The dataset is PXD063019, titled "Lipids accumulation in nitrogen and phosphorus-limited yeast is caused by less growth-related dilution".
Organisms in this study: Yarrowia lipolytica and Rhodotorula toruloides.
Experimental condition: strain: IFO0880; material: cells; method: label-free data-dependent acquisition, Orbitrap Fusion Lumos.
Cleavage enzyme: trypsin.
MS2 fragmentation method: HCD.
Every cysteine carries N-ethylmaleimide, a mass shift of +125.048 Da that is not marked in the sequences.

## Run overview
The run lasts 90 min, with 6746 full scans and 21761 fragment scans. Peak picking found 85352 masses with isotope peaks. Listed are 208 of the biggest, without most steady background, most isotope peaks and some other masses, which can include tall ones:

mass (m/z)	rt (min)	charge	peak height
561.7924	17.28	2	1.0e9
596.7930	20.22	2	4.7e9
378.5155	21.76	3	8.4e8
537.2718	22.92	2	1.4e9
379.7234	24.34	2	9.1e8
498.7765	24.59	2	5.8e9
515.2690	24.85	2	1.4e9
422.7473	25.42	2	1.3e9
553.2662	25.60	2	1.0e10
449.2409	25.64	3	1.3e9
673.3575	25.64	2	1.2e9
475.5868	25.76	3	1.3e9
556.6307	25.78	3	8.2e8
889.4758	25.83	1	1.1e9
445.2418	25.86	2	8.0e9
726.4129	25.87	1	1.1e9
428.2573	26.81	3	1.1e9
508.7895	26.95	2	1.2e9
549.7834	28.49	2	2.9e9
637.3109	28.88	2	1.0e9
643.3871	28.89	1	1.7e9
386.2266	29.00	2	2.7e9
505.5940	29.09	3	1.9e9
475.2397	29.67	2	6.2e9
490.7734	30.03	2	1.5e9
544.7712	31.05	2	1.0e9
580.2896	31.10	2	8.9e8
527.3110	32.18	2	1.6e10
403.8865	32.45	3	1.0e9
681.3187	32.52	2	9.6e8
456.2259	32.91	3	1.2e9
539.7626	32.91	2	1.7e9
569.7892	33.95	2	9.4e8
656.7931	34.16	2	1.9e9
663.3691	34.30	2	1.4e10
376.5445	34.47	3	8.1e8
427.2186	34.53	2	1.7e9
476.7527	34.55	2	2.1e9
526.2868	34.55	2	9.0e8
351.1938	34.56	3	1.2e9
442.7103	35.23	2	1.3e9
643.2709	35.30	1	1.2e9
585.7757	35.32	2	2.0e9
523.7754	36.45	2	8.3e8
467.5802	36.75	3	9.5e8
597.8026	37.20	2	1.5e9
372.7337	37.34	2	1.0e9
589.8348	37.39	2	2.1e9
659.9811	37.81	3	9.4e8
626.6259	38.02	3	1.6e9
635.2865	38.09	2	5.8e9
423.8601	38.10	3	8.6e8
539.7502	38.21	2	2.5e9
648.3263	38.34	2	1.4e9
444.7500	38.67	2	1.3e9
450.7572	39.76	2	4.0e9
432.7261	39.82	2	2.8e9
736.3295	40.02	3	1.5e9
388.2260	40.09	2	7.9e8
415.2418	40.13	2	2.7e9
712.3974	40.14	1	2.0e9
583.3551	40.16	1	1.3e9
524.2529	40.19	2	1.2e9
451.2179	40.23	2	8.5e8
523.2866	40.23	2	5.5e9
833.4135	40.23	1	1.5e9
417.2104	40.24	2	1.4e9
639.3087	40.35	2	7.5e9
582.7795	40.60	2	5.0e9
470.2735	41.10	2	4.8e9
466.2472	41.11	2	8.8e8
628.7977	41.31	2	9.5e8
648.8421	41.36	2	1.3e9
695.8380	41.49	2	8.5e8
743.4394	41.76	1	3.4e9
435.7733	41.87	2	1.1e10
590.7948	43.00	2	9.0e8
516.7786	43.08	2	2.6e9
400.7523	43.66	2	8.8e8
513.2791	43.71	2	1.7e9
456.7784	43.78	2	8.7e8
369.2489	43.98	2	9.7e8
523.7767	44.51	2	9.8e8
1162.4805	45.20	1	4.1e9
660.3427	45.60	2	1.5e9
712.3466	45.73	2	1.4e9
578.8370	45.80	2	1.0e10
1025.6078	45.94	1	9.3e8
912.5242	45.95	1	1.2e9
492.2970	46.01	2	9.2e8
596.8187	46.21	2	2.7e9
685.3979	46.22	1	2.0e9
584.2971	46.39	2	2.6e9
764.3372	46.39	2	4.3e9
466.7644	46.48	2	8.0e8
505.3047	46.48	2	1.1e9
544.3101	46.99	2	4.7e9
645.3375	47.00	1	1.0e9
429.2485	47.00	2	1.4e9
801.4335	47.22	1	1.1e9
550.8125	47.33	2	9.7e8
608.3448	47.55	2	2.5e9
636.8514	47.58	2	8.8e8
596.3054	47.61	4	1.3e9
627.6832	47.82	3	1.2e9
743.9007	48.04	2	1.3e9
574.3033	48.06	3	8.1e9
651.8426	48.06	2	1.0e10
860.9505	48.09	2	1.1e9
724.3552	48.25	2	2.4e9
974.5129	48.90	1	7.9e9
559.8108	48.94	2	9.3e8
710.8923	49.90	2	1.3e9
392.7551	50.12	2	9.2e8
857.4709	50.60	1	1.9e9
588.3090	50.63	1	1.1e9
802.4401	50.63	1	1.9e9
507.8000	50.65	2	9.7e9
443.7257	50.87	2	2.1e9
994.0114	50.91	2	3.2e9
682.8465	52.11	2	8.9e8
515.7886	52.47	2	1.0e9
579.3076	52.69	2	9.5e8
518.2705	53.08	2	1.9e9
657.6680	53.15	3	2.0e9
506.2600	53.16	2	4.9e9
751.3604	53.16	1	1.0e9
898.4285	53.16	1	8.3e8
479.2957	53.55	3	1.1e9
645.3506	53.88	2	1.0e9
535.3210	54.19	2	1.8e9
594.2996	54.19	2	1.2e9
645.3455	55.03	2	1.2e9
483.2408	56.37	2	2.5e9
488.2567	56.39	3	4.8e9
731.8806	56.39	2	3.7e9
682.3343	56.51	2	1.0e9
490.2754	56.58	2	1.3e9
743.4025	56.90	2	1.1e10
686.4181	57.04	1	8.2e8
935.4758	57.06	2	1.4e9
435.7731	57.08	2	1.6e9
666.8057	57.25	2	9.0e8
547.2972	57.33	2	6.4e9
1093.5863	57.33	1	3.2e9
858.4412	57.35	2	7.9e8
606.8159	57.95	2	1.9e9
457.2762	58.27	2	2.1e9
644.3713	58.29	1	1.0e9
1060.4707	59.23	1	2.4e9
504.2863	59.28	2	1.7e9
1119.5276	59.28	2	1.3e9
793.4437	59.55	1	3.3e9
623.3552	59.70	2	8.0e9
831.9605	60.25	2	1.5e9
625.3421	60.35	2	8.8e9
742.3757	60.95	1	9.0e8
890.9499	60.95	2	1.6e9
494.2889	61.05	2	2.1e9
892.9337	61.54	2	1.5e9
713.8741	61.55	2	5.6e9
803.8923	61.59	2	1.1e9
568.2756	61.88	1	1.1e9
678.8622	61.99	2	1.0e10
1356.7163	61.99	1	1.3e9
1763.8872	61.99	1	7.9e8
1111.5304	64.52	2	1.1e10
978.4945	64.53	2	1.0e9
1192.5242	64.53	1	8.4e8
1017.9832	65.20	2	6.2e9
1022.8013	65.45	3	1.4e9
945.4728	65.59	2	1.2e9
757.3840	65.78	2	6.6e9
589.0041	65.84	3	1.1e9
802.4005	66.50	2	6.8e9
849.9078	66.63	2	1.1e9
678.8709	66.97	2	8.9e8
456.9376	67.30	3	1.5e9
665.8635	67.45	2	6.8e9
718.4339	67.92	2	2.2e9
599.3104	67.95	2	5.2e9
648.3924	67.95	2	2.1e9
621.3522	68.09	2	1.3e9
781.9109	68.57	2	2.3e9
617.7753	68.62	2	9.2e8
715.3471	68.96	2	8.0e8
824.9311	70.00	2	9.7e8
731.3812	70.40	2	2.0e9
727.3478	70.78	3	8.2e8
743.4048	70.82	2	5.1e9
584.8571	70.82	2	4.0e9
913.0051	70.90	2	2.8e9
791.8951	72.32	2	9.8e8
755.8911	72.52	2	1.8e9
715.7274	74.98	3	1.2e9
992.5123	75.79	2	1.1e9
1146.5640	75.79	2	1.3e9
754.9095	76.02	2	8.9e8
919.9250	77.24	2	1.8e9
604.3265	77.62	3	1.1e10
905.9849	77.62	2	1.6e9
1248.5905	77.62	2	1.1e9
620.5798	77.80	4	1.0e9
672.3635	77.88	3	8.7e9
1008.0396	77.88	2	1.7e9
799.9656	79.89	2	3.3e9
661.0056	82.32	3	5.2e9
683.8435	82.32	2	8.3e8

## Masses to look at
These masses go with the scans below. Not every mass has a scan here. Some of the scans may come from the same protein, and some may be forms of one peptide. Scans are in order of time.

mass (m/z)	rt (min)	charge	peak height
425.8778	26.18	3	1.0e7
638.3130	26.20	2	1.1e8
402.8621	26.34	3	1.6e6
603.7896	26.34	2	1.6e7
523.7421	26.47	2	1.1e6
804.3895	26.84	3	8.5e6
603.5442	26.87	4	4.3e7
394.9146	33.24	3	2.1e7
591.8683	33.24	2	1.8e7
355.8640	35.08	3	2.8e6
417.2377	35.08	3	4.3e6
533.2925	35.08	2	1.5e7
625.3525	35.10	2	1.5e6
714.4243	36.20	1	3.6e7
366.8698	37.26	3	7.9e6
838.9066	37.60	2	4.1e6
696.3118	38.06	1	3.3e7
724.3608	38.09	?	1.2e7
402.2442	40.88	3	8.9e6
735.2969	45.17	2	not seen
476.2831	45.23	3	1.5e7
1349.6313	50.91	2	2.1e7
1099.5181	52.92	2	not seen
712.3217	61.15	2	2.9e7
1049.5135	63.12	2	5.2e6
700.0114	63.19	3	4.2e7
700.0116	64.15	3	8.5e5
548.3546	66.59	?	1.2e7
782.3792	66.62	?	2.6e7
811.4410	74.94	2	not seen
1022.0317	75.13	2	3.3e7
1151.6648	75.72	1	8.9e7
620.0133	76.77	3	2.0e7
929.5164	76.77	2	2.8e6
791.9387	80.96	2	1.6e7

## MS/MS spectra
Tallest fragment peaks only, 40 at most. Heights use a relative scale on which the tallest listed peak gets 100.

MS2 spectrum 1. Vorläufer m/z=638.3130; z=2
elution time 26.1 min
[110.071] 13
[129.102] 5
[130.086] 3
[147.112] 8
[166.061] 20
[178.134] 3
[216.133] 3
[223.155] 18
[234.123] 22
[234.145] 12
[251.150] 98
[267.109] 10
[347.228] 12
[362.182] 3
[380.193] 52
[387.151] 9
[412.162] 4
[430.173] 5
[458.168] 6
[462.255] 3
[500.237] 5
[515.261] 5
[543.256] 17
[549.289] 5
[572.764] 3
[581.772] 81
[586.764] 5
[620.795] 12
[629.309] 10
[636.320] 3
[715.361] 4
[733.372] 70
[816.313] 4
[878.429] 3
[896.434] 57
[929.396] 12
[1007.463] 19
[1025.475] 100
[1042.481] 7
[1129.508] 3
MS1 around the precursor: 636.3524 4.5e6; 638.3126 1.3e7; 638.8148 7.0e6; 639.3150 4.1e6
ID: LHEYPSSDLSK
Certainty: 0.99
Matched peaks: Imm-H (110.07) | y_1-H2O (129.10) | y_1-NH3 (130.09) | y_1 (147.11) | y_2-H2O (216.13) | a_2 (223.16) | y_2 (234.15) | b_2 (251.15) | int HE (267.11) | y_3 (347.23) | b_3-H2O (362.18) | b_3 (380.19) | int PSSD (387.15) | int HEY-H2O (412.16) | int HEY (430.17) | y_4 (462.26) | int PSSDL (500.24) | a_4 (515.26) | b_4 (543.26) | y_5 (549.29) | y_10-H2O 2+ (572.76) | y_10 2+ (581.77) | p-H2O 2+ (629.31) | y_6 (636.32) | y_7-H2O (715.36) | y_7 (733.37) | y_8-H2O (878.43) | y_8 (896.43) | b_8 (929.40) | y_9-H2O (1007.46) | y_9 (1025.48) | b_9 (1042.48) | b_10 (1129.51)

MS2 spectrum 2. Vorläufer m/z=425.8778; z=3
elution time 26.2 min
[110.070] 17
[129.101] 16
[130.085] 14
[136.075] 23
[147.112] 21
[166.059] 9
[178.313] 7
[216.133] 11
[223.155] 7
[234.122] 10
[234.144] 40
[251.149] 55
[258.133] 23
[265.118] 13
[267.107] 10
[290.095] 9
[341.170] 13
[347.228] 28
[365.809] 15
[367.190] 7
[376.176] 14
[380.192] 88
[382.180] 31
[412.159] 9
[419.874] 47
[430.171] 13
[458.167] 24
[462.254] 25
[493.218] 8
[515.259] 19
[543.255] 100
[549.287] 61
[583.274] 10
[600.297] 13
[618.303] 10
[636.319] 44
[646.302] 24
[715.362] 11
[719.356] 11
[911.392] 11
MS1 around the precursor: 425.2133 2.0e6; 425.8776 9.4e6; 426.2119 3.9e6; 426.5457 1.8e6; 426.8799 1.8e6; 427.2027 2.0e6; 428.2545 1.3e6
The same neutral mass as scan 1, at another charge and at about the same time. Recurring here: scan 1's b_3, b_4, y_1, y_2, y_3, y_4, y_5 and y_6.
ID: LHEYPSSDLSK
Certainty: 0.99
Matched peaks: Imm-H (110.07) | y_1-H2O (129.10) | y_1-NH3 (130.09) | Imm-Y (136.08) | y_1 (147.11) | y_2-H2O (216.13) | a_2 (223.16) | y_2 (234.14) | b_2 (251.15) | int HE (267.11) | int SSD (290.10) | y_3 (347.23) | y_7 2+ (367.19) | b_3 (380.19) | int HEY-H2O (412.16) | p-H2O 3+ (419.87) | int HEY (430.17) | y_4 (462.25) | a_4 (515.26) | b_4 (543.26) | y_5 (549.29) | y_6-H2O (618.30) | y_6 (636.32) | y_7-H2O (715.36) | b_8-H2O (911.39)

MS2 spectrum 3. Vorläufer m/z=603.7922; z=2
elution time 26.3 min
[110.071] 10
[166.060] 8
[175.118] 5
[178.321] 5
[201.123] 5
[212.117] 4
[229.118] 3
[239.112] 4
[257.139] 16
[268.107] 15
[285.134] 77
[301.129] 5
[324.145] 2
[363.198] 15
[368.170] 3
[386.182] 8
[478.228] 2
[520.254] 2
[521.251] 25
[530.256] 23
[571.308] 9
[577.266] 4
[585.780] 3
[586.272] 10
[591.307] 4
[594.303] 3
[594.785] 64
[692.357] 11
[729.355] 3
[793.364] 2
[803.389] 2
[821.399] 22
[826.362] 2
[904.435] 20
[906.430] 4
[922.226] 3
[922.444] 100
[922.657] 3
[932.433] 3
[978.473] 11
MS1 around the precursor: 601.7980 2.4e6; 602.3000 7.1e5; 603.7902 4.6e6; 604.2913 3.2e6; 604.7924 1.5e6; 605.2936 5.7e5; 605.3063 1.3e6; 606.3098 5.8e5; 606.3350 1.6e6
ID: FHTETLDTSR
Certainty: 0.99
Matched peaks: Imm-H (110.07) | y_1 (175.12) | int LD-CO (201.12) | int LD (229.12) | int HT (239.11) | a_2 (257.14) | b_2 (285.13) | y_3 (363.20) | b_3-H2O (368.17) | b_3 (386.18) | y_4 (478.23) | y_9-H2O 2+ (521.25) | y_9 2+ (530.26) | y_5 (591.31) | p-H2O 2+ (594.79) | y_6 (692.36) | b_6 (729.36) | y_7-H2O (803.39) | y_7 (821.40) | y_8-H2O (904.44) | y_8 (922.44)

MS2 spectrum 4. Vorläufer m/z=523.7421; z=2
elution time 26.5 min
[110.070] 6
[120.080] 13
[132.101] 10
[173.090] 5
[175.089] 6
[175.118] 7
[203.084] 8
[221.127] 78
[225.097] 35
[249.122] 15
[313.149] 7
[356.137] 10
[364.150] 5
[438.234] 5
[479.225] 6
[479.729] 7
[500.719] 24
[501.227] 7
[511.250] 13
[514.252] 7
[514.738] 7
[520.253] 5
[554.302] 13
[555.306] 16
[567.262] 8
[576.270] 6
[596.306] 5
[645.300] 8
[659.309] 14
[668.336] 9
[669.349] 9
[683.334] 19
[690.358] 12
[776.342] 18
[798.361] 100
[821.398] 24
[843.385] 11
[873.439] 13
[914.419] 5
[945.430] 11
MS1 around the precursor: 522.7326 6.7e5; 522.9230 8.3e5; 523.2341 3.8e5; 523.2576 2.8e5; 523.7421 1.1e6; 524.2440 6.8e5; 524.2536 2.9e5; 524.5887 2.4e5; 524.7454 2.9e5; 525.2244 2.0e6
ID: TFDSSAYGAK
Certainty: 0.99
Matched peaks: Imm-F (120.08) | a_2 (221.13) | b_2 (249.12) | b_3 (364.15) | y_4 (438.23) | p-H2O 2+ (514.74) | y_6 (596.31) | y_7 (683.33) | y_8 (798.36) | y_9 (945.43)

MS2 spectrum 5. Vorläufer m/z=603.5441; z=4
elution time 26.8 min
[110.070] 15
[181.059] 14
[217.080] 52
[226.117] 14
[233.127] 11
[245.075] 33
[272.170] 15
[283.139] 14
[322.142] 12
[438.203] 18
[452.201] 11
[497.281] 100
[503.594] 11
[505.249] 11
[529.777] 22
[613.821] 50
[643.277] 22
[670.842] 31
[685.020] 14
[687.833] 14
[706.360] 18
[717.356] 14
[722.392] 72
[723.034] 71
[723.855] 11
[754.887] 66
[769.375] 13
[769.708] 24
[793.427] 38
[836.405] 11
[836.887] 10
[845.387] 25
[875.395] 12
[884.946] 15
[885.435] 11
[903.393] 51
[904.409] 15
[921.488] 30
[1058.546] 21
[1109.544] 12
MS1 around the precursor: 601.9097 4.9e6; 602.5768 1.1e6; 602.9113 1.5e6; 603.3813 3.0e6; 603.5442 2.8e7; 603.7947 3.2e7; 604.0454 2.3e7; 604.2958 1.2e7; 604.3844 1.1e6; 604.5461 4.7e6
ID: DENQRPYPANPAHQAPQPQPR
Certainty: 0.99
Matched peaks: Imm-H (110.07) | a_2 (217.08) | int PQ (226.12) | b_2 (245.08) | y_2 (272.17) | int PAN (283.14) | b_5 2+ (322.14) | b_7 2+ (452.20) | y_4 (497.28) | y_14 3+ (503.59) | int PAHQA (505.25) | y_9 2+ (529.78) | y_11 2+ (613.82) | b_5 (643.28) | y_12 2+ (670.84) | y_18 3+ (685.02) | y_13 2+ (706.36) | y_6 (722.39) | y_19 3+ (723.03) | y_14 2+ (754.89) | y_7 (793.43) | b_15 2+ (845.39) | a_7 (875.40) | y_16 2+ (884.95) | b_7 (903.39) | y_8 (921.49) | y_9 (1058.55)

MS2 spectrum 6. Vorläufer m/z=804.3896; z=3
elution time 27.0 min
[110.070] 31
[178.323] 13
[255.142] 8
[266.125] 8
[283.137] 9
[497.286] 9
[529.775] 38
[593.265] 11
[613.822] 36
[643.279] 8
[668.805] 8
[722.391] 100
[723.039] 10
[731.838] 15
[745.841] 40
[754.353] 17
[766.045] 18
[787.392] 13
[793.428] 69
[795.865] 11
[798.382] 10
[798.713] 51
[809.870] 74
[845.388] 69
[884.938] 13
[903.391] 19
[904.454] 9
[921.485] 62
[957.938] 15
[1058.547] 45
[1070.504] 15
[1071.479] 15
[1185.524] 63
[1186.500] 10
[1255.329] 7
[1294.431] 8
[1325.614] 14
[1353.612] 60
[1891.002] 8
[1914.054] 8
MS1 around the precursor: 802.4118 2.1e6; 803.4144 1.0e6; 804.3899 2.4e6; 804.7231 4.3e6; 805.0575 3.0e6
Same neutral mass as scan 5, at another charge and at about the same time. Recurring here: scan 5's y_4, y_6, y_7, y_8, y_9, y_9 2+, y_11 2+ and y_16 2+.
ID: DENQRPYPANPAHQAPQPQPR
Certainty: 0.99
Matched peaks: Imm-H (110.07) | y_2-NH3 (255.14) | int HQ (266.13) | int PAN (283.14) | y_4 (497.29) | y_9 2+ (529.78) | b_10 2+ (593.27) | y_11 2+ (613.82) | b_5 (643.28) | b_12-NH3 2+ (668.81) | y_6 (722.39) | b_13 2+ (745.84) | y_20 3+ (766.05) | y_7 (793.43) | p-H2O 3+ (798.38) | p-NH3 3+ (798.71) | b_14 2+ (809.87) | b_15 2+ (845.39) | y_16 2+ (884.94) | b_7 (903.39) | y_8-NH3 (904.45) | y_8 (921.49) | b_17 2+ (957.94) | y_9 (1058.55) | b_19 2+ (1070.50) | b_9 (1071.48) | b_10 (1185.52) | a_12 (1325.61) | b_12 (1353.61)

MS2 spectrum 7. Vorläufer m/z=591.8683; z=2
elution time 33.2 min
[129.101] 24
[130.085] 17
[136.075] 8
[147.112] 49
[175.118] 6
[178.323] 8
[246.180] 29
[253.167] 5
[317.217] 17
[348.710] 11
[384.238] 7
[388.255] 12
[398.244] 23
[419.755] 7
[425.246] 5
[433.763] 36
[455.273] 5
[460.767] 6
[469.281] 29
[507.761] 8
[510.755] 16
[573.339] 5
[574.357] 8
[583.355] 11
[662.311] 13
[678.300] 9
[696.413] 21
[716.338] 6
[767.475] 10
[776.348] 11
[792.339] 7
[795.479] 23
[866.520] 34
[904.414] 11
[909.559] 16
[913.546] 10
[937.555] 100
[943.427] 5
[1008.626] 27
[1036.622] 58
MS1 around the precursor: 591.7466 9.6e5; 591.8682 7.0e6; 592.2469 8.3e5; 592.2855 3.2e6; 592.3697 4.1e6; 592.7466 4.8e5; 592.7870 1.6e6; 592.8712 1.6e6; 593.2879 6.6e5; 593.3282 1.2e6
ID: LRGQLQVAAVK
Certainty: 0.99
Matched peaks: y_1-H2O (129.10) | y_1-NH3 (130.09) | y_1 (147.11) | y_2 (246.18) | b_2-NH3 (253.17) | y_3 (317.22) | b_6 2+ (348.71) | y_4 (388.26) | b_7 2+ (398.24) | b_8-NH3 2+ (425.25) | b_8 2+ (433.76) | b_4 (455.27) | b_9-NH3 2+ (460.77) | b_9 2+ (469.28) | p-NH3 2+ (583.36) | b_6 (696.41) | b_7 (795.48) | b_8 (866.52) | a_9 (909.56) | y_9 (913.55) | b_9 (937.56) | a_10 (1008.63) | b_10 (1036.62)

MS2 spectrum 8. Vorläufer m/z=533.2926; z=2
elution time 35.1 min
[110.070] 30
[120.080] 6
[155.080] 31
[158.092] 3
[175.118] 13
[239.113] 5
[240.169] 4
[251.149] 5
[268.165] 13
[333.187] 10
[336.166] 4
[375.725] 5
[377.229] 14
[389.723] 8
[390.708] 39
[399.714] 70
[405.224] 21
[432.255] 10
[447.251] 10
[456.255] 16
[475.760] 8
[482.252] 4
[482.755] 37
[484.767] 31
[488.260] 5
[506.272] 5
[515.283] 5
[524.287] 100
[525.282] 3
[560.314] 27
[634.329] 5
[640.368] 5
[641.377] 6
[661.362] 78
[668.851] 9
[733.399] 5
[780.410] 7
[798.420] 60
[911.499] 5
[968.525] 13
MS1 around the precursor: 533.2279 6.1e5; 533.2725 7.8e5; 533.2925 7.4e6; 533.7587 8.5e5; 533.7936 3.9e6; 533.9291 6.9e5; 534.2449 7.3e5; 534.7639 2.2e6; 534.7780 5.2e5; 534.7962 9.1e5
ID: PGIHTQVSAR
Certainty: 0.99
Matched peaks: Imm-H (110.07) | b_2 (155.08) | y_1-NH3 (158.09) | y_1 (175.12) | int HT (239.11) | a_3 (240.17) | int IH (251.15) | b_3 (268.17) | y_3 (333.19) | a_4 (377.23) | y_7-H2O 2+ (390.71) | y_7 2+ (399.71) | b_4 (405.22) | y_4 (432.26) | y_8-H2O 2+ (447.25) | y_8 2+ (456.26) | y_9-H2O 2+ (475.76) | y_9 2+ (484.77) | b_5-H2O (488.26) | b_5 (506.27) | p-H2O 2+ (524.29) | y_5 (560.31) | b_6 (634.33) | y_6 (661.36) | b_7 (733.40) | y_7-H2O (780.41) | y_7 (798.42) | y_8 (911.50) | y_9 (968.53)

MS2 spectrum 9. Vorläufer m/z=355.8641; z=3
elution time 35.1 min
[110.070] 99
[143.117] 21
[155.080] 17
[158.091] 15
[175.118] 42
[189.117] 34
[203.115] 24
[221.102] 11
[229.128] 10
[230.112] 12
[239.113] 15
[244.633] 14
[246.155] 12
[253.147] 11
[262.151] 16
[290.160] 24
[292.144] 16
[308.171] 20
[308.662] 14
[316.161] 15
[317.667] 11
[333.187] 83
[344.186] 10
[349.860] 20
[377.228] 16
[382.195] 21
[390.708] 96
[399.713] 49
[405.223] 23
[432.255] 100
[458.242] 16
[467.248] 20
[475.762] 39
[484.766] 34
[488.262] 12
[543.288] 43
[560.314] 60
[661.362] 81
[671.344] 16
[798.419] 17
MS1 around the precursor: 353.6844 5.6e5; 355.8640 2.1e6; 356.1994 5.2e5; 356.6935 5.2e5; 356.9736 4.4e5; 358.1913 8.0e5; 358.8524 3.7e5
The same neutral mass as scan 8, in a different charge state and at about the same time. The peaks in common include that scan's y_1, y_3, y_4, y_5, y_6, y_7, y_7 2+ and y_9 2+.
ID: PGIHTQVSAR
Certainty: 0.99
Matched peaks: Imm-H (110.07) | b_2 (155.08) | y_1-NH3 (158.09) | y_1 (175.12) | b_4 2+ (203.12) | int HT-H2O (221.10) | y_2-NH3 (229.13) | int TQ (230.11) | int HT (239.11) | b_5-H2O 2+ (244.63) | y_2 (246.16) | int GIH (308.17) | b_6-H2O 2+ (308.66) | y_3-NH3 (316.16) | b_6 2+ (317.67) | y_3 (333.19) | p-H2O 3+ (349.86) | a_4 (377.23) | y_7-H2O 2+ (390.71) | y_7 2+ (399.71) | b_4 (405.22) | y_4 (432.26) | y_9-H2O 2+ (475.76) | y_9 2+ (484.77) | b_5-H2O (488.26) | y_5-NH3 (543.29) | y_5 (560.31) | y_6 (661.36) | y_7 (798.42)

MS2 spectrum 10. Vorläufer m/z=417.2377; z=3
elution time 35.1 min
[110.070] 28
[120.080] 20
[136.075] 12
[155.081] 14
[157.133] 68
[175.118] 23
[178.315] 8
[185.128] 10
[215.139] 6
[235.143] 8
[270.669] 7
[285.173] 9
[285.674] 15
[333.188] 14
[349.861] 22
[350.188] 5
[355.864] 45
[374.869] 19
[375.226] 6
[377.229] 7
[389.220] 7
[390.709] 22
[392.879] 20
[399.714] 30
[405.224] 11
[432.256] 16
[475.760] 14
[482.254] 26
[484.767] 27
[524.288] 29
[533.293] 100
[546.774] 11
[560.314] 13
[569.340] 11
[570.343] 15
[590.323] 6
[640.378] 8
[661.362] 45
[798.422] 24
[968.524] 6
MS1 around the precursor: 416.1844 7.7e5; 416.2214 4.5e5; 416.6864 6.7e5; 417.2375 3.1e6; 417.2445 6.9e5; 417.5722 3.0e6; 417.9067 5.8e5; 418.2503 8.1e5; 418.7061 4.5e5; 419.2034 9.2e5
Relative to scan 8, the neutral mass is about 184.12 Da heavier. The two peak together, so the shorter may have broken off the longer in the ion source. The peaks in common include scan 8's y_3, y_4, y_5, y_6, y_7, y_7 2+, y_9 and y_9 2+.
ID: AIPGIHTQVSAR
Certainty: 0.99
Matched peaks: Imm-H (110.07) | int PG (155.08) | a_2 (157.13) | y_1 (175.12) | b_2 (185.13) | y_3 (333.19) | y_10 3+ (355.86) | y_7-H2O 2+ (390.71) | y_7 2+ (399.71) | int PGIH (405.22) | y_4 (432.26) | y_9-H2O 2+ (475.76) | y_9 2+ (484.77) | y_10-H2O 2+ (524.29) | y_10 2+ (533.29) | y_5 (560.31) | y_6 (661.36) | y_7 (798.42) | y_9 (968.52)

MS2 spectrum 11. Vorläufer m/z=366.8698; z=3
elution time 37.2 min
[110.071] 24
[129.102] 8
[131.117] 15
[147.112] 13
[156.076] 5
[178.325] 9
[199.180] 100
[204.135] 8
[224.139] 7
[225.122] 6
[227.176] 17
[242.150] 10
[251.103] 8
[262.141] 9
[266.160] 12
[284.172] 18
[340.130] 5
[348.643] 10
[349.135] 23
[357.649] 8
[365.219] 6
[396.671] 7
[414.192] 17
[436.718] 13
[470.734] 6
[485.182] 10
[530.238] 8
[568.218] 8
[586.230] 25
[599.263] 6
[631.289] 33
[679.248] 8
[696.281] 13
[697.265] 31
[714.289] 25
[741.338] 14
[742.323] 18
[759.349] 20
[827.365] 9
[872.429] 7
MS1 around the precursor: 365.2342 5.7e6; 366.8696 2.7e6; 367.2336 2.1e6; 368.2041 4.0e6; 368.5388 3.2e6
ID: unknown

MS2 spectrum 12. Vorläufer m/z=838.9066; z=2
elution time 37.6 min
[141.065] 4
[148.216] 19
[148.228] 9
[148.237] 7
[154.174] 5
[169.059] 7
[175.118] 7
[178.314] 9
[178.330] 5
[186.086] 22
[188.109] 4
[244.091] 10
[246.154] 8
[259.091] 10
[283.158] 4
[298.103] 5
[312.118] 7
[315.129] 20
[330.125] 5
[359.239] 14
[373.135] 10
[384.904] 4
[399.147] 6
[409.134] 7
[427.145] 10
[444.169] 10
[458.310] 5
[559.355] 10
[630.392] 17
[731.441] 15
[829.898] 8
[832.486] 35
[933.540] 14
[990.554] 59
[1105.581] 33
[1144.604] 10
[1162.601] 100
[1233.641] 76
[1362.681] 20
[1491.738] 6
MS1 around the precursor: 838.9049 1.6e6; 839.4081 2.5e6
ID: ANEEAGDGTTTATVLAR
Certainty: 0.99
Matched peaks: b_2-NH3 (169.06) | y_1 (175.12) | b_2 (186.09) | int NE (244.09) | y_2 (246.15) | int EE (259.09) | b_3-NH3 (298.10) | b_3 (315.13) | y_3 (359.24) | int NEE (373.14) | b_4-NH3 (427.15) | b_4 (444.17) | y_4 (458.31) | y_5 (559.36) | y_6 (630.39) | y_7 (731.44) | p-H2O 2+ (829.90) | y_8 (832.49) | y_9 (933.54) | y_10 (990.55) | y_11 (1105.58) | y_12 (1162.60) | y_13 (1233.64) | y_14 (1362.68)

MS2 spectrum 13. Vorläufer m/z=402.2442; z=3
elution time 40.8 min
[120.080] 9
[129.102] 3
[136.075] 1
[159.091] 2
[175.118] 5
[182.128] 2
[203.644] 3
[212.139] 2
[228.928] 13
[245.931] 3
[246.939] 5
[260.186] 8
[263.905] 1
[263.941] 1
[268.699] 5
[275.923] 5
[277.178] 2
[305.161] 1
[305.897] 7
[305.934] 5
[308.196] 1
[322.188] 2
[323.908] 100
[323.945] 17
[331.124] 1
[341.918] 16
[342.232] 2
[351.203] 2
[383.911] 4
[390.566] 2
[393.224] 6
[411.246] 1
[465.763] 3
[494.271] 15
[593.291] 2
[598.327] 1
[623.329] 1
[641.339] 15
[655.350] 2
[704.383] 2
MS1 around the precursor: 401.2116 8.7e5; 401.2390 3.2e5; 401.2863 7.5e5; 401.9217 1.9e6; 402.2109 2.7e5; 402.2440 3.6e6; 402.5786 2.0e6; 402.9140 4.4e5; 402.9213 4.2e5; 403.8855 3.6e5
ID: KKPPIFTAFR
Certainty: 0.99
Matched peaks: Imm-F (120.08) | b_2 2+ (129.10) | y_1 (175.12) | y_2-NH3 (305.16) | int PPI (308.20) | y_2 (322.19) | y_3 (393.22) | y_8-H2O 2+ (465.76) | y_4 (494.27) | y_5-H2O (623.33) | y_5 (641.34)

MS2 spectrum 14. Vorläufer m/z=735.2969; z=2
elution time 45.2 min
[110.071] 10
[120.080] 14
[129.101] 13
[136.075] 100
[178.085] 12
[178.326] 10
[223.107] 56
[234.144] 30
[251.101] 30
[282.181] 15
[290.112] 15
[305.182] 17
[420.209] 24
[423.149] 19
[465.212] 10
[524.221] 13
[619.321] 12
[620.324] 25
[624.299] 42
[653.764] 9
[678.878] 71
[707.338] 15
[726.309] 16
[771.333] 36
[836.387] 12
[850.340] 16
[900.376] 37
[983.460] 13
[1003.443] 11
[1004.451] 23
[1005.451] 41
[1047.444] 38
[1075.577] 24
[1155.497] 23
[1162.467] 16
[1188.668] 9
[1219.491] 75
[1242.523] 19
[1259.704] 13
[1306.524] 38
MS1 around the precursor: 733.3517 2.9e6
ID: YSGDFEM[+15.9949]GFDASK
Certainty: 0.99
Matched peaks: Imm-F (120.08) | y_1-H2O (129.10) | Imm-Y (136.08) | a_2 (223.11) | y_2 (234.14) | b_2 (251.10) | b_3-H2O (290.11) | y_3 (305.18) | y_4 (420.21) | b_4 (423.15) | y_9 2+ (524.22) | y_6 (624.30) | y_12 2+ (653.76) | y_7-CH4SO (707.34) | y_7 (771.33) | y_8 (900.38) | y_9 (1047.44) | y_11-CH4SO (1155.50) | y_10 (1162.47) | y_11 (1219.49) | y_12-CH4SO (1242.52) | y_12 (1306.52)

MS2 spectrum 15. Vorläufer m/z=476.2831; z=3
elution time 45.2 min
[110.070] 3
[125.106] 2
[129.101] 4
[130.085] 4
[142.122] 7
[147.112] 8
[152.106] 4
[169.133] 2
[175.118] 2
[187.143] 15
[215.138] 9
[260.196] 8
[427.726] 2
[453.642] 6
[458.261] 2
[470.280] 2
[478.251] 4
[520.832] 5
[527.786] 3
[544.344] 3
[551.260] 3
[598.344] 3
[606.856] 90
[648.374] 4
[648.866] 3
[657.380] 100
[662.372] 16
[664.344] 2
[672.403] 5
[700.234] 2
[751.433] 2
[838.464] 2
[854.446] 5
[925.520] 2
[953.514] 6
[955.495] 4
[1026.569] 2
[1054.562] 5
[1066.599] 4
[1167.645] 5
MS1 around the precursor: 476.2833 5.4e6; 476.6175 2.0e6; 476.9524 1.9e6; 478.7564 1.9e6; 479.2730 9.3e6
ID: LTGDRIVQANVLK
Certainty: 0.99
Matched peaks: y_1-H2O (129.10) | y_1-NH3 (130.09) | y_1 (147.11) | a_2 (187.14) | b_2 (215.14) | y_2 (260.20) | p-H2O 3+ (470.28) | y_9 2+ (520.83) | y_5 (544.34) | y_11-NH3 2+ (598.34) | y_11 2+ (606.86) | y_12-H2O 2+ (648.37) | y_12-NH3 2+ (648.87) | y_12 2+ (657.38) | y_6 (672.40) | b_11 (1167.65)

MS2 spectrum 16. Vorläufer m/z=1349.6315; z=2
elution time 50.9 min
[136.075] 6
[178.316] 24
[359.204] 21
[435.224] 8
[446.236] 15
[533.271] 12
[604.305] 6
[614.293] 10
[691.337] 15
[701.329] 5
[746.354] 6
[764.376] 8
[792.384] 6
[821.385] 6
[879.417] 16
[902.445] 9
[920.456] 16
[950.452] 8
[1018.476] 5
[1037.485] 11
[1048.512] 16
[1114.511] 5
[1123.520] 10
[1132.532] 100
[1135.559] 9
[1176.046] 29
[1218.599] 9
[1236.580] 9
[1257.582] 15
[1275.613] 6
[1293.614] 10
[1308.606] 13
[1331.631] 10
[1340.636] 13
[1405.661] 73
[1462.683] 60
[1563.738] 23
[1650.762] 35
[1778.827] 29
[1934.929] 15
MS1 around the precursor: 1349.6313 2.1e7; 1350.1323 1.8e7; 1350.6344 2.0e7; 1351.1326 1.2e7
ID: ALYSPMTGVQSTGPPSSSASTSASSPSR
Certainty: 0.99
Matched peaks: Imm-Y (136.08) | y_3 (359.20) | b_4 (435.22) | y_4 (446.24) | y_5 (533.27) | y_6 (604.31) | y_7 (691.34) | b_7-H2O (746.35) | b_7 (764.38) | y_8 (792.38) | b_8 (821.39) | y_9 (879.42) | b_9-H2O (902.45) | b_9 (920.46) | y_10 (950.45) | y_22 2+ (1018.48) | y_11 (1037.49) | b_10 (1048.51) | y_24-H2O 2+ (1123.52) | y_24 2+ (1132.53) | b_11 (1135.56) | y_25 2+ (1176.05) | b_12-H2O (1218.60) | b_12 (1236.58) | y_26 2+ (1257.58) | b_13-H2O (1275.61) | b_13 (1293.61) | y_14 (1308.61) | p-H2O 2+ (1340.64) | y_15 (1405.66) | y_16 (1462.68) | y_17 (1563.74) | y_18 (1650.76) | y_19 (1778.83) | y_21 (1934.93)

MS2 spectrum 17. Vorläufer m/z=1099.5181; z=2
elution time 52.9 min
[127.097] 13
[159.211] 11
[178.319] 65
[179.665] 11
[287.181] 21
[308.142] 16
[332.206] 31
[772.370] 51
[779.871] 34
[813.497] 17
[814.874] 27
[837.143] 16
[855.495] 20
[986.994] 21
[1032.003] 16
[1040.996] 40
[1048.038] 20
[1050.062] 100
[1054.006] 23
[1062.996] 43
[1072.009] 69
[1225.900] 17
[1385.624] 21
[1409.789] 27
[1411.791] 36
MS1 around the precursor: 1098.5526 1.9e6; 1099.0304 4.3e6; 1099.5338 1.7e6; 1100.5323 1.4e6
ID: not identified

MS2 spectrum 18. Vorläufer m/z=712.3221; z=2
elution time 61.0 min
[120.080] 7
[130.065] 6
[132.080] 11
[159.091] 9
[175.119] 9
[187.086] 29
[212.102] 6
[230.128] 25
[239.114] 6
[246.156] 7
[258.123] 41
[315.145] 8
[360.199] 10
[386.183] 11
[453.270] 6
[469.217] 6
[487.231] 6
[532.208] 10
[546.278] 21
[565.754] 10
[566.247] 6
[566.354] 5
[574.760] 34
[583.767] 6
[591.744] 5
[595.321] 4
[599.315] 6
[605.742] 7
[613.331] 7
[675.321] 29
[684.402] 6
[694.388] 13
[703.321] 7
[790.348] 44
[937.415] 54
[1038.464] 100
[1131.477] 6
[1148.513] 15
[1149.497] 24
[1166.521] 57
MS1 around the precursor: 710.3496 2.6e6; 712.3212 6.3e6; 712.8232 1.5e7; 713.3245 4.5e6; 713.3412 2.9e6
ID: AWQTFDEWNAR
Certainty: 0.99
Matched peaks: Imm-F (120.08) | Imm-W (159.09) | y_1 (175.12) | a_2 (230.13) | y_2 (246.16) | b_2 (258.12) | int WQ (315.15) | y_3 (360.20) | b_3 (386.18) | y_7 2+ (469.22) | b_4 (487.23) | y_4 (546.28) | y_9-H2O 2+ (574.76) | y_9 2+ (583.77) | y_5 (675.32) | p-H2O 2+ (703.32) | y_6 (790.35) | y_7 (937.42) | y_8 (1038.46) | y_9-H2O (1148.51) | y_9-NH3 (1149.50) | y_9 (1166.52)

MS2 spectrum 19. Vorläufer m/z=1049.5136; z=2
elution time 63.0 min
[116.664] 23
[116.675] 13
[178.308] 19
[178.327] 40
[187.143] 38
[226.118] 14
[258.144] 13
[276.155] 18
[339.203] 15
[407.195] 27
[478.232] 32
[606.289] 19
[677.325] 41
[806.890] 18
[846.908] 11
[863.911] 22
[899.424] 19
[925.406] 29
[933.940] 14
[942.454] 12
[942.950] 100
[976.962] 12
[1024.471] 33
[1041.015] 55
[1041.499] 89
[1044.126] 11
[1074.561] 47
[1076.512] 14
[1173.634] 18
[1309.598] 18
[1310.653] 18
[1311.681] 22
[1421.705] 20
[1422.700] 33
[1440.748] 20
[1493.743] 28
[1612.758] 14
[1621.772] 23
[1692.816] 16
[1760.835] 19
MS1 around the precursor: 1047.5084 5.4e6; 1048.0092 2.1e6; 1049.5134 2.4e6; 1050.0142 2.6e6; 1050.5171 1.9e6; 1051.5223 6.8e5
ID: TISANGDEHVGNLIAQAMEK
Certainty: 0.90
Matched peaks: a_2 (187.14) | y_2-H2O (258.14) | y_2 (276.16) | y_3 (407.20) | y_4 (478.23) | y_5 (606.29) | y_6 (677.33) | b_9 (925.41) | y_18-NH3 2+ (933.94) | y_18 2+ (942.45) | b_10 (1024.47) | p-NH3 2+ (1041.02) | y_10 (1074.56) | y_11 (1173.63) | b_14 (1421.71) | y_13-NH3 (1422.70)

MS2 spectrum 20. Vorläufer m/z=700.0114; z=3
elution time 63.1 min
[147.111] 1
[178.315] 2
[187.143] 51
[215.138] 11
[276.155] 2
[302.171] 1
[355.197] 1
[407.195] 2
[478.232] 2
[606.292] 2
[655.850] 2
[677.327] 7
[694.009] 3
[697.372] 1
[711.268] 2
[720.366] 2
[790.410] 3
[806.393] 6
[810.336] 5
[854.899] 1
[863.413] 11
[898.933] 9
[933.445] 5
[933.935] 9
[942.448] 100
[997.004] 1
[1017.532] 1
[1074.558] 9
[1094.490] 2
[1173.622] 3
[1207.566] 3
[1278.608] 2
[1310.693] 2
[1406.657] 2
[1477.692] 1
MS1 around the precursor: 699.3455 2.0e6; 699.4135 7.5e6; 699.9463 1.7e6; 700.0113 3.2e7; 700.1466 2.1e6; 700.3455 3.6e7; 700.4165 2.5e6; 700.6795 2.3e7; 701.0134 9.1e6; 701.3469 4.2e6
The same neutral mass as scan 19, at another charge and at about the same time. The peaks in common include that scan's y_2, y_3, y_4, y_5, y_6, y_10, y_11 and y_18 2+.
ID: TISANGDEHVGNLIAQAMEK
Certainty: 0.99
Matched peaks: y_1 (147.11) | a_2 (187.14) | b_2 (215.14) | y_2 (276.16) | b_3 (302.17) | b_4-H2O (355.20) | y_3 (407.20) | y_4 (478.23) | y_5 (606.29) | y_12 2+ (655.85) | y_6 (677.33) | p-H2O 3+ (694.01) | y_13 2+ (720.37) | y_7 (790.41) | y_15 2+ (806.39) | y_16-NH3 2+ (854.90) | y_16 2+ (863.41) | y_17 2+ (898.93) | y_18-H2O 2+ (933.45) | y_18-NH3 2+ (933.94) | y_18 2+ (942.45) | y_9 (1017.53) | y_10 (1074.56) | y_11 (1173.62) | y_12 (1310.69)

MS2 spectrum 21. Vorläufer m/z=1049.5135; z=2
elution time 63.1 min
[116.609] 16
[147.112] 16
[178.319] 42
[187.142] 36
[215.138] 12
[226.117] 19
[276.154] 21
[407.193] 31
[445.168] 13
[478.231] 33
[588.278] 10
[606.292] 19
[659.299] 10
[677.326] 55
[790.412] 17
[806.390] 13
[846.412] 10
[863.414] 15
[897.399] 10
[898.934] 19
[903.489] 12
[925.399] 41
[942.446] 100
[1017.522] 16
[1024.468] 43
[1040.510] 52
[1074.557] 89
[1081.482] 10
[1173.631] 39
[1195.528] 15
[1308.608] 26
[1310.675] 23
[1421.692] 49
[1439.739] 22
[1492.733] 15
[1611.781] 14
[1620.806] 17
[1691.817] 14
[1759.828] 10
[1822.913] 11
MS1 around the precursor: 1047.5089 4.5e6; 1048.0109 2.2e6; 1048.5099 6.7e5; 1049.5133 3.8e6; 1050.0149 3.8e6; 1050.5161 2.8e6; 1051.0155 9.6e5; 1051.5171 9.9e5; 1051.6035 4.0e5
The same neutral mass as scan 20, in a different charge state and at about the same time. The peaks in common include that scan's y_9, y_10, y_11, y_12, y_15 2+, y_16 2+, y_17 2+ and y_18 2+.
ID: TISANGDEHVGNLIAQAMEK
Certainty: 0.99
Matched peaks: y_1 (147.11) | a_2 (187.14) | b_2 (215.14) | y_2 (276.15) | y_3 (407.19) | y_4 (478.23) | y_5-H2O (588.28) | y_5 (606.29) | b_7 (659.30) | y_6 (677.33) | y_7 (790.41) | y_15 2+ (806.39) | b_17 2+ (846.41) | y_16 2+ (863.41) | a_9 (897.40) | y_17 2+ (898.93) | y_8 (903.49) | b_9 (925.40) | y_18 2+ (942.45) | y_9 (1017.52) | b_10 (1024.47) | p-H2O 2+ (1040.51) | y_10 (1074.56) | b_11 (1081.48) | y_11 (1173.63) | b_12 (1195.53) | b_13 (1308.61) | y_12 (1310.68) | b_14 (1421.69) | y_13 (1439.74) | b_15 (1492.73) | y_15 (1611.78) | b_16 (1620.81) | b_17 (1691.82)

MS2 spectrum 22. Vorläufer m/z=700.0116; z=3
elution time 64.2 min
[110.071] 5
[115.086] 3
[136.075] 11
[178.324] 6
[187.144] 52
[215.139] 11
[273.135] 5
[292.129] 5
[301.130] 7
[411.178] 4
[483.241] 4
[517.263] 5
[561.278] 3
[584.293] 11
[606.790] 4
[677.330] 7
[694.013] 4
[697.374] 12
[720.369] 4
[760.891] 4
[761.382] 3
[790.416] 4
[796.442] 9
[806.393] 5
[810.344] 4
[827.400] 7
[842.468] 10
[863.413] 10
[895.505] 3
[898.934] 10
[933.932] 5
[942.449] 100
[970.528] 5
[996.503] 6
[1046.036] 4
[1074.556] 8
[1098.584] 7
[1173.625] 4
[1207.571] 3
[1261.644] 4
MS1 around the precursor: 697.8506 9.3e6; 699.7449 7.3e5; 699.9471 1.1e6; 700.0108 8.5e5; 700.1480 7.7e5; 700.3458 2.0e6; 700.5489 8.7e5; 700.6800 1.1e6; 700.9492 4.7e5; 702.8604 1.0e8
Same neutral mass as scan 19, at another charge. The peaks in common include that scan's y_6, y_10, y_11 and y_18 2+.
ID: TISANGDEHVGNLIAQAMEK
Certainty: 0.90
Matched peaks: Imm-H (110.07) | a_2 (187.14) | b_2 (215.14) | y_6 (677.33) | p-H2O 3+ (694.01) | y_13 2+ (720.37) | y_7 (790.42) | y_15 2+ (806.39) | y_16 2+ (863.41) | y_17 2+ (898.93) | y_18-NH3 2+ (933.93) | y_18 2+ (942.45) | y_10 (1074.56) | y_11 (1173.63)

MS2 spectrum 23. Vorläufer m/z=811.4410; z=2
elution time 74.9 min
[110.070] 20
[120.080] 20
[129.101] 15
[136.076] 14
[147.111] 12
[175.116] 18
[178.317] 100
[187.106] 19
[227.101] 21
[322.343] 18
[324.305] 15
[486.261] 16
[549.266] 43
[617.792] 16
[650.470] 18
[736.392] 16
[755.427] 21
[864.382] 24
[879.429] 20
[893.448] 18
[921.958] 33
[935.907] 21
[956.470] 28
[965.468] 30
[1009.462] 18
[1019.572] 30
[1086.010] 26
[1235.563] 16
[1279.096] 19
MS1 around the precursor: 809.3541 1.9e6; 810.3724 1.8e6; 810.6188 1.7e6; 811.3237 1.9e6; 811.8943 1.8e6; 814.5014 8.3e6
ID: none found

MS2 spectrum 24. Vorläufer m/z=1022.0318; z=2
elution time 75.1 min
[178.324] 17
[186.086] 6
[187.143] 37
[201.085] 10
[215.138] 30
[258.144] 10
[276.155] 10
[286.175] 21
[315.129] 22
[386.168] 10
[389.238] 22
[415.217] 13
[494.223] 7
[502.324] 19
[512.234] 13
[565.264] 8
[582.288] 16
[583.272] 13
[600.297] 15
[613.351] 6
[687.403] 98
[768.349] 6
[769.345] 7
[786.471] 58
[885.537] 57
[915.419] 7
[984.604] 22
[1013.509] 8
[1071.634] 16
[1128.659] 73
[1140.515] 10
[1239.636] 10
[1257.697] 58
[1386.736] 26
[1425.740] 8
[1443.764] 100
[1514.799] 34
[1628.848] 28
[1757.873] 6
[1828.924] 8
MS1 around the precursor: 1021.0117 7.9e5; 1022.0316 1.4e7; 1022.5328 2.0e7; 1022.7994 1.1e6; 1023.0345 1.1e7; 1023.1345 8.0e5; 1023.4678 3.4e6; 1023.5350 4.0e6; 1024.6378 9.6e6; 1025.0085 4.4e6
ID: TIAENAGEEGSVVVGQLLEK
Certainty: 0.99
Matched peaks: int NA (186.09) | a_2 (187.14) | int AE (201.09) | b_2 (215.14) | y_2-H2O (258.14) | y_2 (276.16) | b_3 (286.18) | int AEN (315.13) | int AENA (386.17) | y_3 (389.24) | b_4 (415.22) | y_4 (502.32) | b_5-NH3 (512.23) | b_6-H2O (582.29) | b_6-NH3 (583.27) | b_6 (600.30) | y_5-NH3 (613.35) | y_6 (687.40) | b_8-H2O (768.35) | y_7 (786.47) | y_8 (885.54) | y_9 (984.60) | p-NH3 2+ (1013.51) | y_10 (1071.63) | y_11 (1128.66) | b_12-H2O (1140.52) | y_12 (1257.70) | y_13 (1386.74) | y_14-H2O (1425.74) | y_14 (1443.76) | y_15 (1514.80) | y_16 (1628.85) | y_17 (1757.87) | y_18 (1828.92)

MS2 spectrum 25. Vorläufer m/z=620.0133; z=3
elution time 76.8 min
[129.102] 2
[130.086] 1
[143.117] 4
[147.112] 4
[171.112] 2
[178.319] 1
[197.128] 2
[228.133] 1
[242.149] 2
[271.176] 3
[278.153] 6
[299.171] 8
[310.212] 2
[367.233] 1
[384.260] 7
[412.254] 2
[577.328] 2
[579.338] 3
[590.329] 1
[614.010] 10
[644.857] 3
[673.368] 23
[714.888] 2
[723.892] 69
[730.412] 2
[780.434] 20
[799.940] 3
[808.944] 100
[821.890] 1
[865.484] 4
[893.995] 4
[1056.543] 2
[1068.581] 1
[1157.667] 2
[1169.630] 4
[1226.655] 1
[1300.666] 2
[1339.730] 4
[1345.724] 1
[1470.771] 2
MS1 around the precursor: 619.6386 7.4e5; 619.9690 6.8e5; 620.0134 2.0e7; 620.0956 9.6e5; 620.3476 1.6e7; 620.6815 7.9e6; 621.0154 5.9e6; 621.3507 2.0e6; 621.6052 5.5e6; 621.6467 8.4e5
ID: AGIGITGMGTLRPELIMK
Certainty: 0.99
Matched peaks: y_1-H2O (129.10) | y_1-NH3 (130.09) | int GI-CO (143.12) | y_1 (147.11) | int GI (171.11) | int GIG (228.13) | b_3 (242.15) | a_4 (271.18) | y_2 (278.15) | b_4 (299.17) | a_5 (384.26) | b_5 (412.25) | y_16 3+ (577.33) | y_10 2+ (579.34) | p-H2O 3+ (614.01) | y_11 2+ (644.86) | y_12 2+ (673.37) | y_13-H2O 2+ (714.89) | y_13 2+ (723.89) | y_6 (730.41) | y_14 2+ (780.43) | y_15-H2O 2+ (799.94) | y_15 2+ (808.94) | y_16 2+ (865.48) | y_17 2+ (894.00) | y_10 (1157.67) | y_12 (1345.72)

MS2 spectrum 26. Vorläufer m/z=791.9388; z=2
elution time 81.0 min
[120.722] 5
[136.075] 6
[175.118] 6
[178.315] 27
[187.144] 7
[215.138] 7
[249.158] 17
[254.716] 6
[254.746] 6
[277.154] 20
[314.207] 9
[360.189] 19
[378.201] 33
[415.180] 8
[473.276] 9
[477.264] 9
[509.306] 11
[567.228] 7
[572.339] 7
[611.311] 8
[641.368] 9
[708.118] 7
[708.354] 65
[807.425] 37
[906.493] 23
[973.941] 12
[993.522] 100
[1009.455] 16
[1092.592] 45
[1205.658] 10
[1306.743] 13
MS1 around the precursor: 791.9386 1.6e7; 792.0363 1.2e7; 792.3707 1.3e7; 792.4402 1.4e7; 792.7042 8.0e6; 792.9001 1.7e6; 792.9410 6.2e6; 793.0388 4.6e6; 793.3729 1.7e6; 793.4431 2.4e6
ID: LYTLVSVVPTTDFK
Certainty: 0.99
Matched peaks: Imm-Y (136.08) | int TL-CO (187.14) | int TL (215.14) | a_2 (249.16) | b_2 (277.15) | int TLV (314.21) | b_3-H2O (360.19) | b_3 (378.20) | int PTTD (415.18) | b_4-H2O (473.28) | b_5-H2O (572.34) | y_6 (708.35) | y_7 (807.43) | y_8 (906.49) | y_9 (993.52) | y_10 (1092.59)

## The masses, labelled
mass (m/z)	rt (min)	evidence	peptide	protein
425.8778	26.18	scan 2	LHEYPSSDLSK	PH domain containing protein (A0A511KQV2)
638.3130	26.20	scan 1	LHEYPSSDLSK	PH domain containing protein (A0A511KQV2)
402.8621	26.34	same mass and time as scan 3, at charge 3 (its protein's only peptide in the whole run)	FHTETLDTSR	BY PROTMAP: gi|472581008|gb|EMS18769.1| iron complex transport system ATP-binding protein [Rhodosporidium toruloides NP11] (A0A0K3CJI3) (rests on one peptide)
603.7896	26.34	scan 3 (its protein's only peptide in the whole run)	FHTETLDTSR	BY PROTMAP: gi|472581008|gb|EMS18769.1| iron complex transport system ATP-binding protein [Rhodosporidium toruloides NP11] (A0A0K3CJI3) (rests on one peptide)
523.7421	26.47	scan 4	TFDSSAYGAK	Etoposide-induced protein 2.4 (EI24)-domain containing protein (A0A0K3CHN2)
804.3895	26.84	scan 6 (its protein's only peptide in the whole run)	DENQRPYPANPAHQAPQPQPR	BY PROTMAP: gi|472584790|gb|EMS22365.1| DNA repair and recombination protein RAD52 [Rhodosporidium toruloides NP11] gi|647401075|emb|CDR47044.1| RHTO0S13e05072g1_1 [Rhodosporidium toruloides] (A0A0K3CSS5) (rests on one peptide)
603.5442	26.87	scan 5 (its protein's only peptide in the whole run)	DENQRPYPANPAHQAPQPQPR	BY PROTMAP: gi|472584790|gb|EMS22365.1| DNA repair and recombination protein RAD52 [Rhodosporidium toruloides NP11] gi|647401075|emb|CDR47044.1| RHTO0S13e05072g1_1 [Rhodosporidium toruloides] (A0A0K3CSS5) (rests on one peptide)
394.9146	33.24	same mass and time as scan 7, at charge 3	LRGQLQVAAVK	Chaperonin Cpn60/TCP-1 family (A0A511KHJ6)
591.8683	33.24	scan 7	LRGQLQVAAVK	Chaperonin Cpn60/TCP-1 family (A0A511KHJ6)
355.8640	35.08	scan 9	PGIHTQVSAR	Chaperonin Cpn60/TCP-1 family (A0A511KHJ6)
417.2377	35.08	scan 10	AIPGIHTQVSAR	Chaperonin Cpn60/TCP-1 family (A0A511KHJ6)
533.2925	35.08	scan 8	PGIHTQVSAR	Chaperonin Cpn60/TCP-1 family (A0A511KHJ6)
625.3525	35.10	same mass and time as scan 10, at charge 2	AIPGIHTQVSAR	Chaperonin Cpn60/TCP-1 family (A0A511KHJ6)
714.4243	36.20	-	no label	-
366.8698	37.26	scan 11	no label	-
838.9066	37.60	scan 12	ANEEAGDGTTTATVLAR	Chaperonin Cpn60/TCP-1 family (A0A511KHJ6)
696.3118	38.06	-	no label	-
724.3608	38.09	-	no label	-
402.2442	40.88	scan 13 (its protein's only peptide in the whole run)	KKPPIFTAFR	BY PROTMAP: gi|342320334|gb|EGU12275.1| putative Nucleoporin [Rhodotorula glutinis ATCC 204091] (A0A0K3CVZ5) (rests on one peptide)
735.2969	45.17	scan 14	YSGDFEM[+15.9949]GFDASK	Chaperonin Cpn60/TCP-1 family (A0A511KHJ6)
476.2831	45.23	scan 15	LTGDRIVQANVLK	Etoposide-induced protein 2.4 (EI24)-domain containing protein (A0A0K3CHN2)
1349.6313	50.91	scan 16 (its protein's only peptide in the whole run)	ALYSPMTGVQSTGPPSSSASTSASSPSR	BY PROTMAP: gi|472586790|gb|EMS24309.1| protein kinase Yak1 [Rhodosporidium toruloides NP11] gi|647398203|emb|CDR41875.1| RHTO0S06e07360g1_1 [Rhodosporidium toruloides] (A0A0K3CBZ9) (rests on one peptide)
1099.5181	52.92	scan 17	no label	-
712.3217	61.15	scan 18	AWQTFDEWNAR	PH domain containing protein (A0A511KQV2)
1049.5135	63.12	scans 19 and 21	TISANGDEHVGNLIAQAMEK	Chaperonin Cpn60/TCP-1 family (A0A511KHJ6)
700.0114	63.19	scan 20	TISANGDEHVGNLIAQAMEK	Chaperonin Cpn60/TCP-1 family (A0A511KHJ6)
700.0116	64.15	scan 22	TISANGDEHVGNLIAQAMEK	Chaperonin Cpn60/TCP-1 family (A0A511KHJ6)
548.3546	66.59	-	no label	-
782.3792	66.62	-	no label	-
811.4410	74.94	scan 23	no label	-
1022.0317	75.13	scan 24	TIAENAGEEGSVVVGQLLEK	Chaperonin Cpn60/TCP-1 family (A0A511KHJ6)
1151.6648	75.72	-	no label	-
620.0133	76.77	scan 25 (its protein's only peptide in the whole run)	AGIGITGMGTLRPELIMK	V-type proton ATPase proteolipid subunit (A0A511KKR2) (rests on one peptide)
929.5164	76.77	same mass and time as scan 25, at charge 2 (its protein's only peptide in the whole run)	AGIGITGMGTLRPELIMK	V-type proton ATPase proteolipid subunit (A0A511KKR2) (rests on one peptide)
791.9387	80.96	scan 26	LYTLVSVVPTTDFK	Large subunit ribosomal protein L31e (A0A511KEE2)

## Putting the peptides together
- Scans 1, 2 and 18: 2 peptides of PH domain containing protein (Rt10032_c25g6774, A0A511KQV2). These scans cover residues 243-253 and 342-352 of its 640 residues.
- Scans 4 and 15: 2 peptides of Etoposide-induced protein 2.4 (EI24)-domain containing protein (FGENESH: predicted gene_7.241, A0A0K3CHN2). These scans cover residues 54-66 and 367-376 of its 497 residues.
- Scans 7, 8, 9, 10, 12, 14, 19, 20, 21, 22 and 24: 7 peptides of Chaperonin Cpn60/TCP-1 family (Rt10032_c09g3868, A0A511KHJ6). These scans cover residues 11-22, 135-151, 203-222, 321-331 and 509-541 of its 607 residues.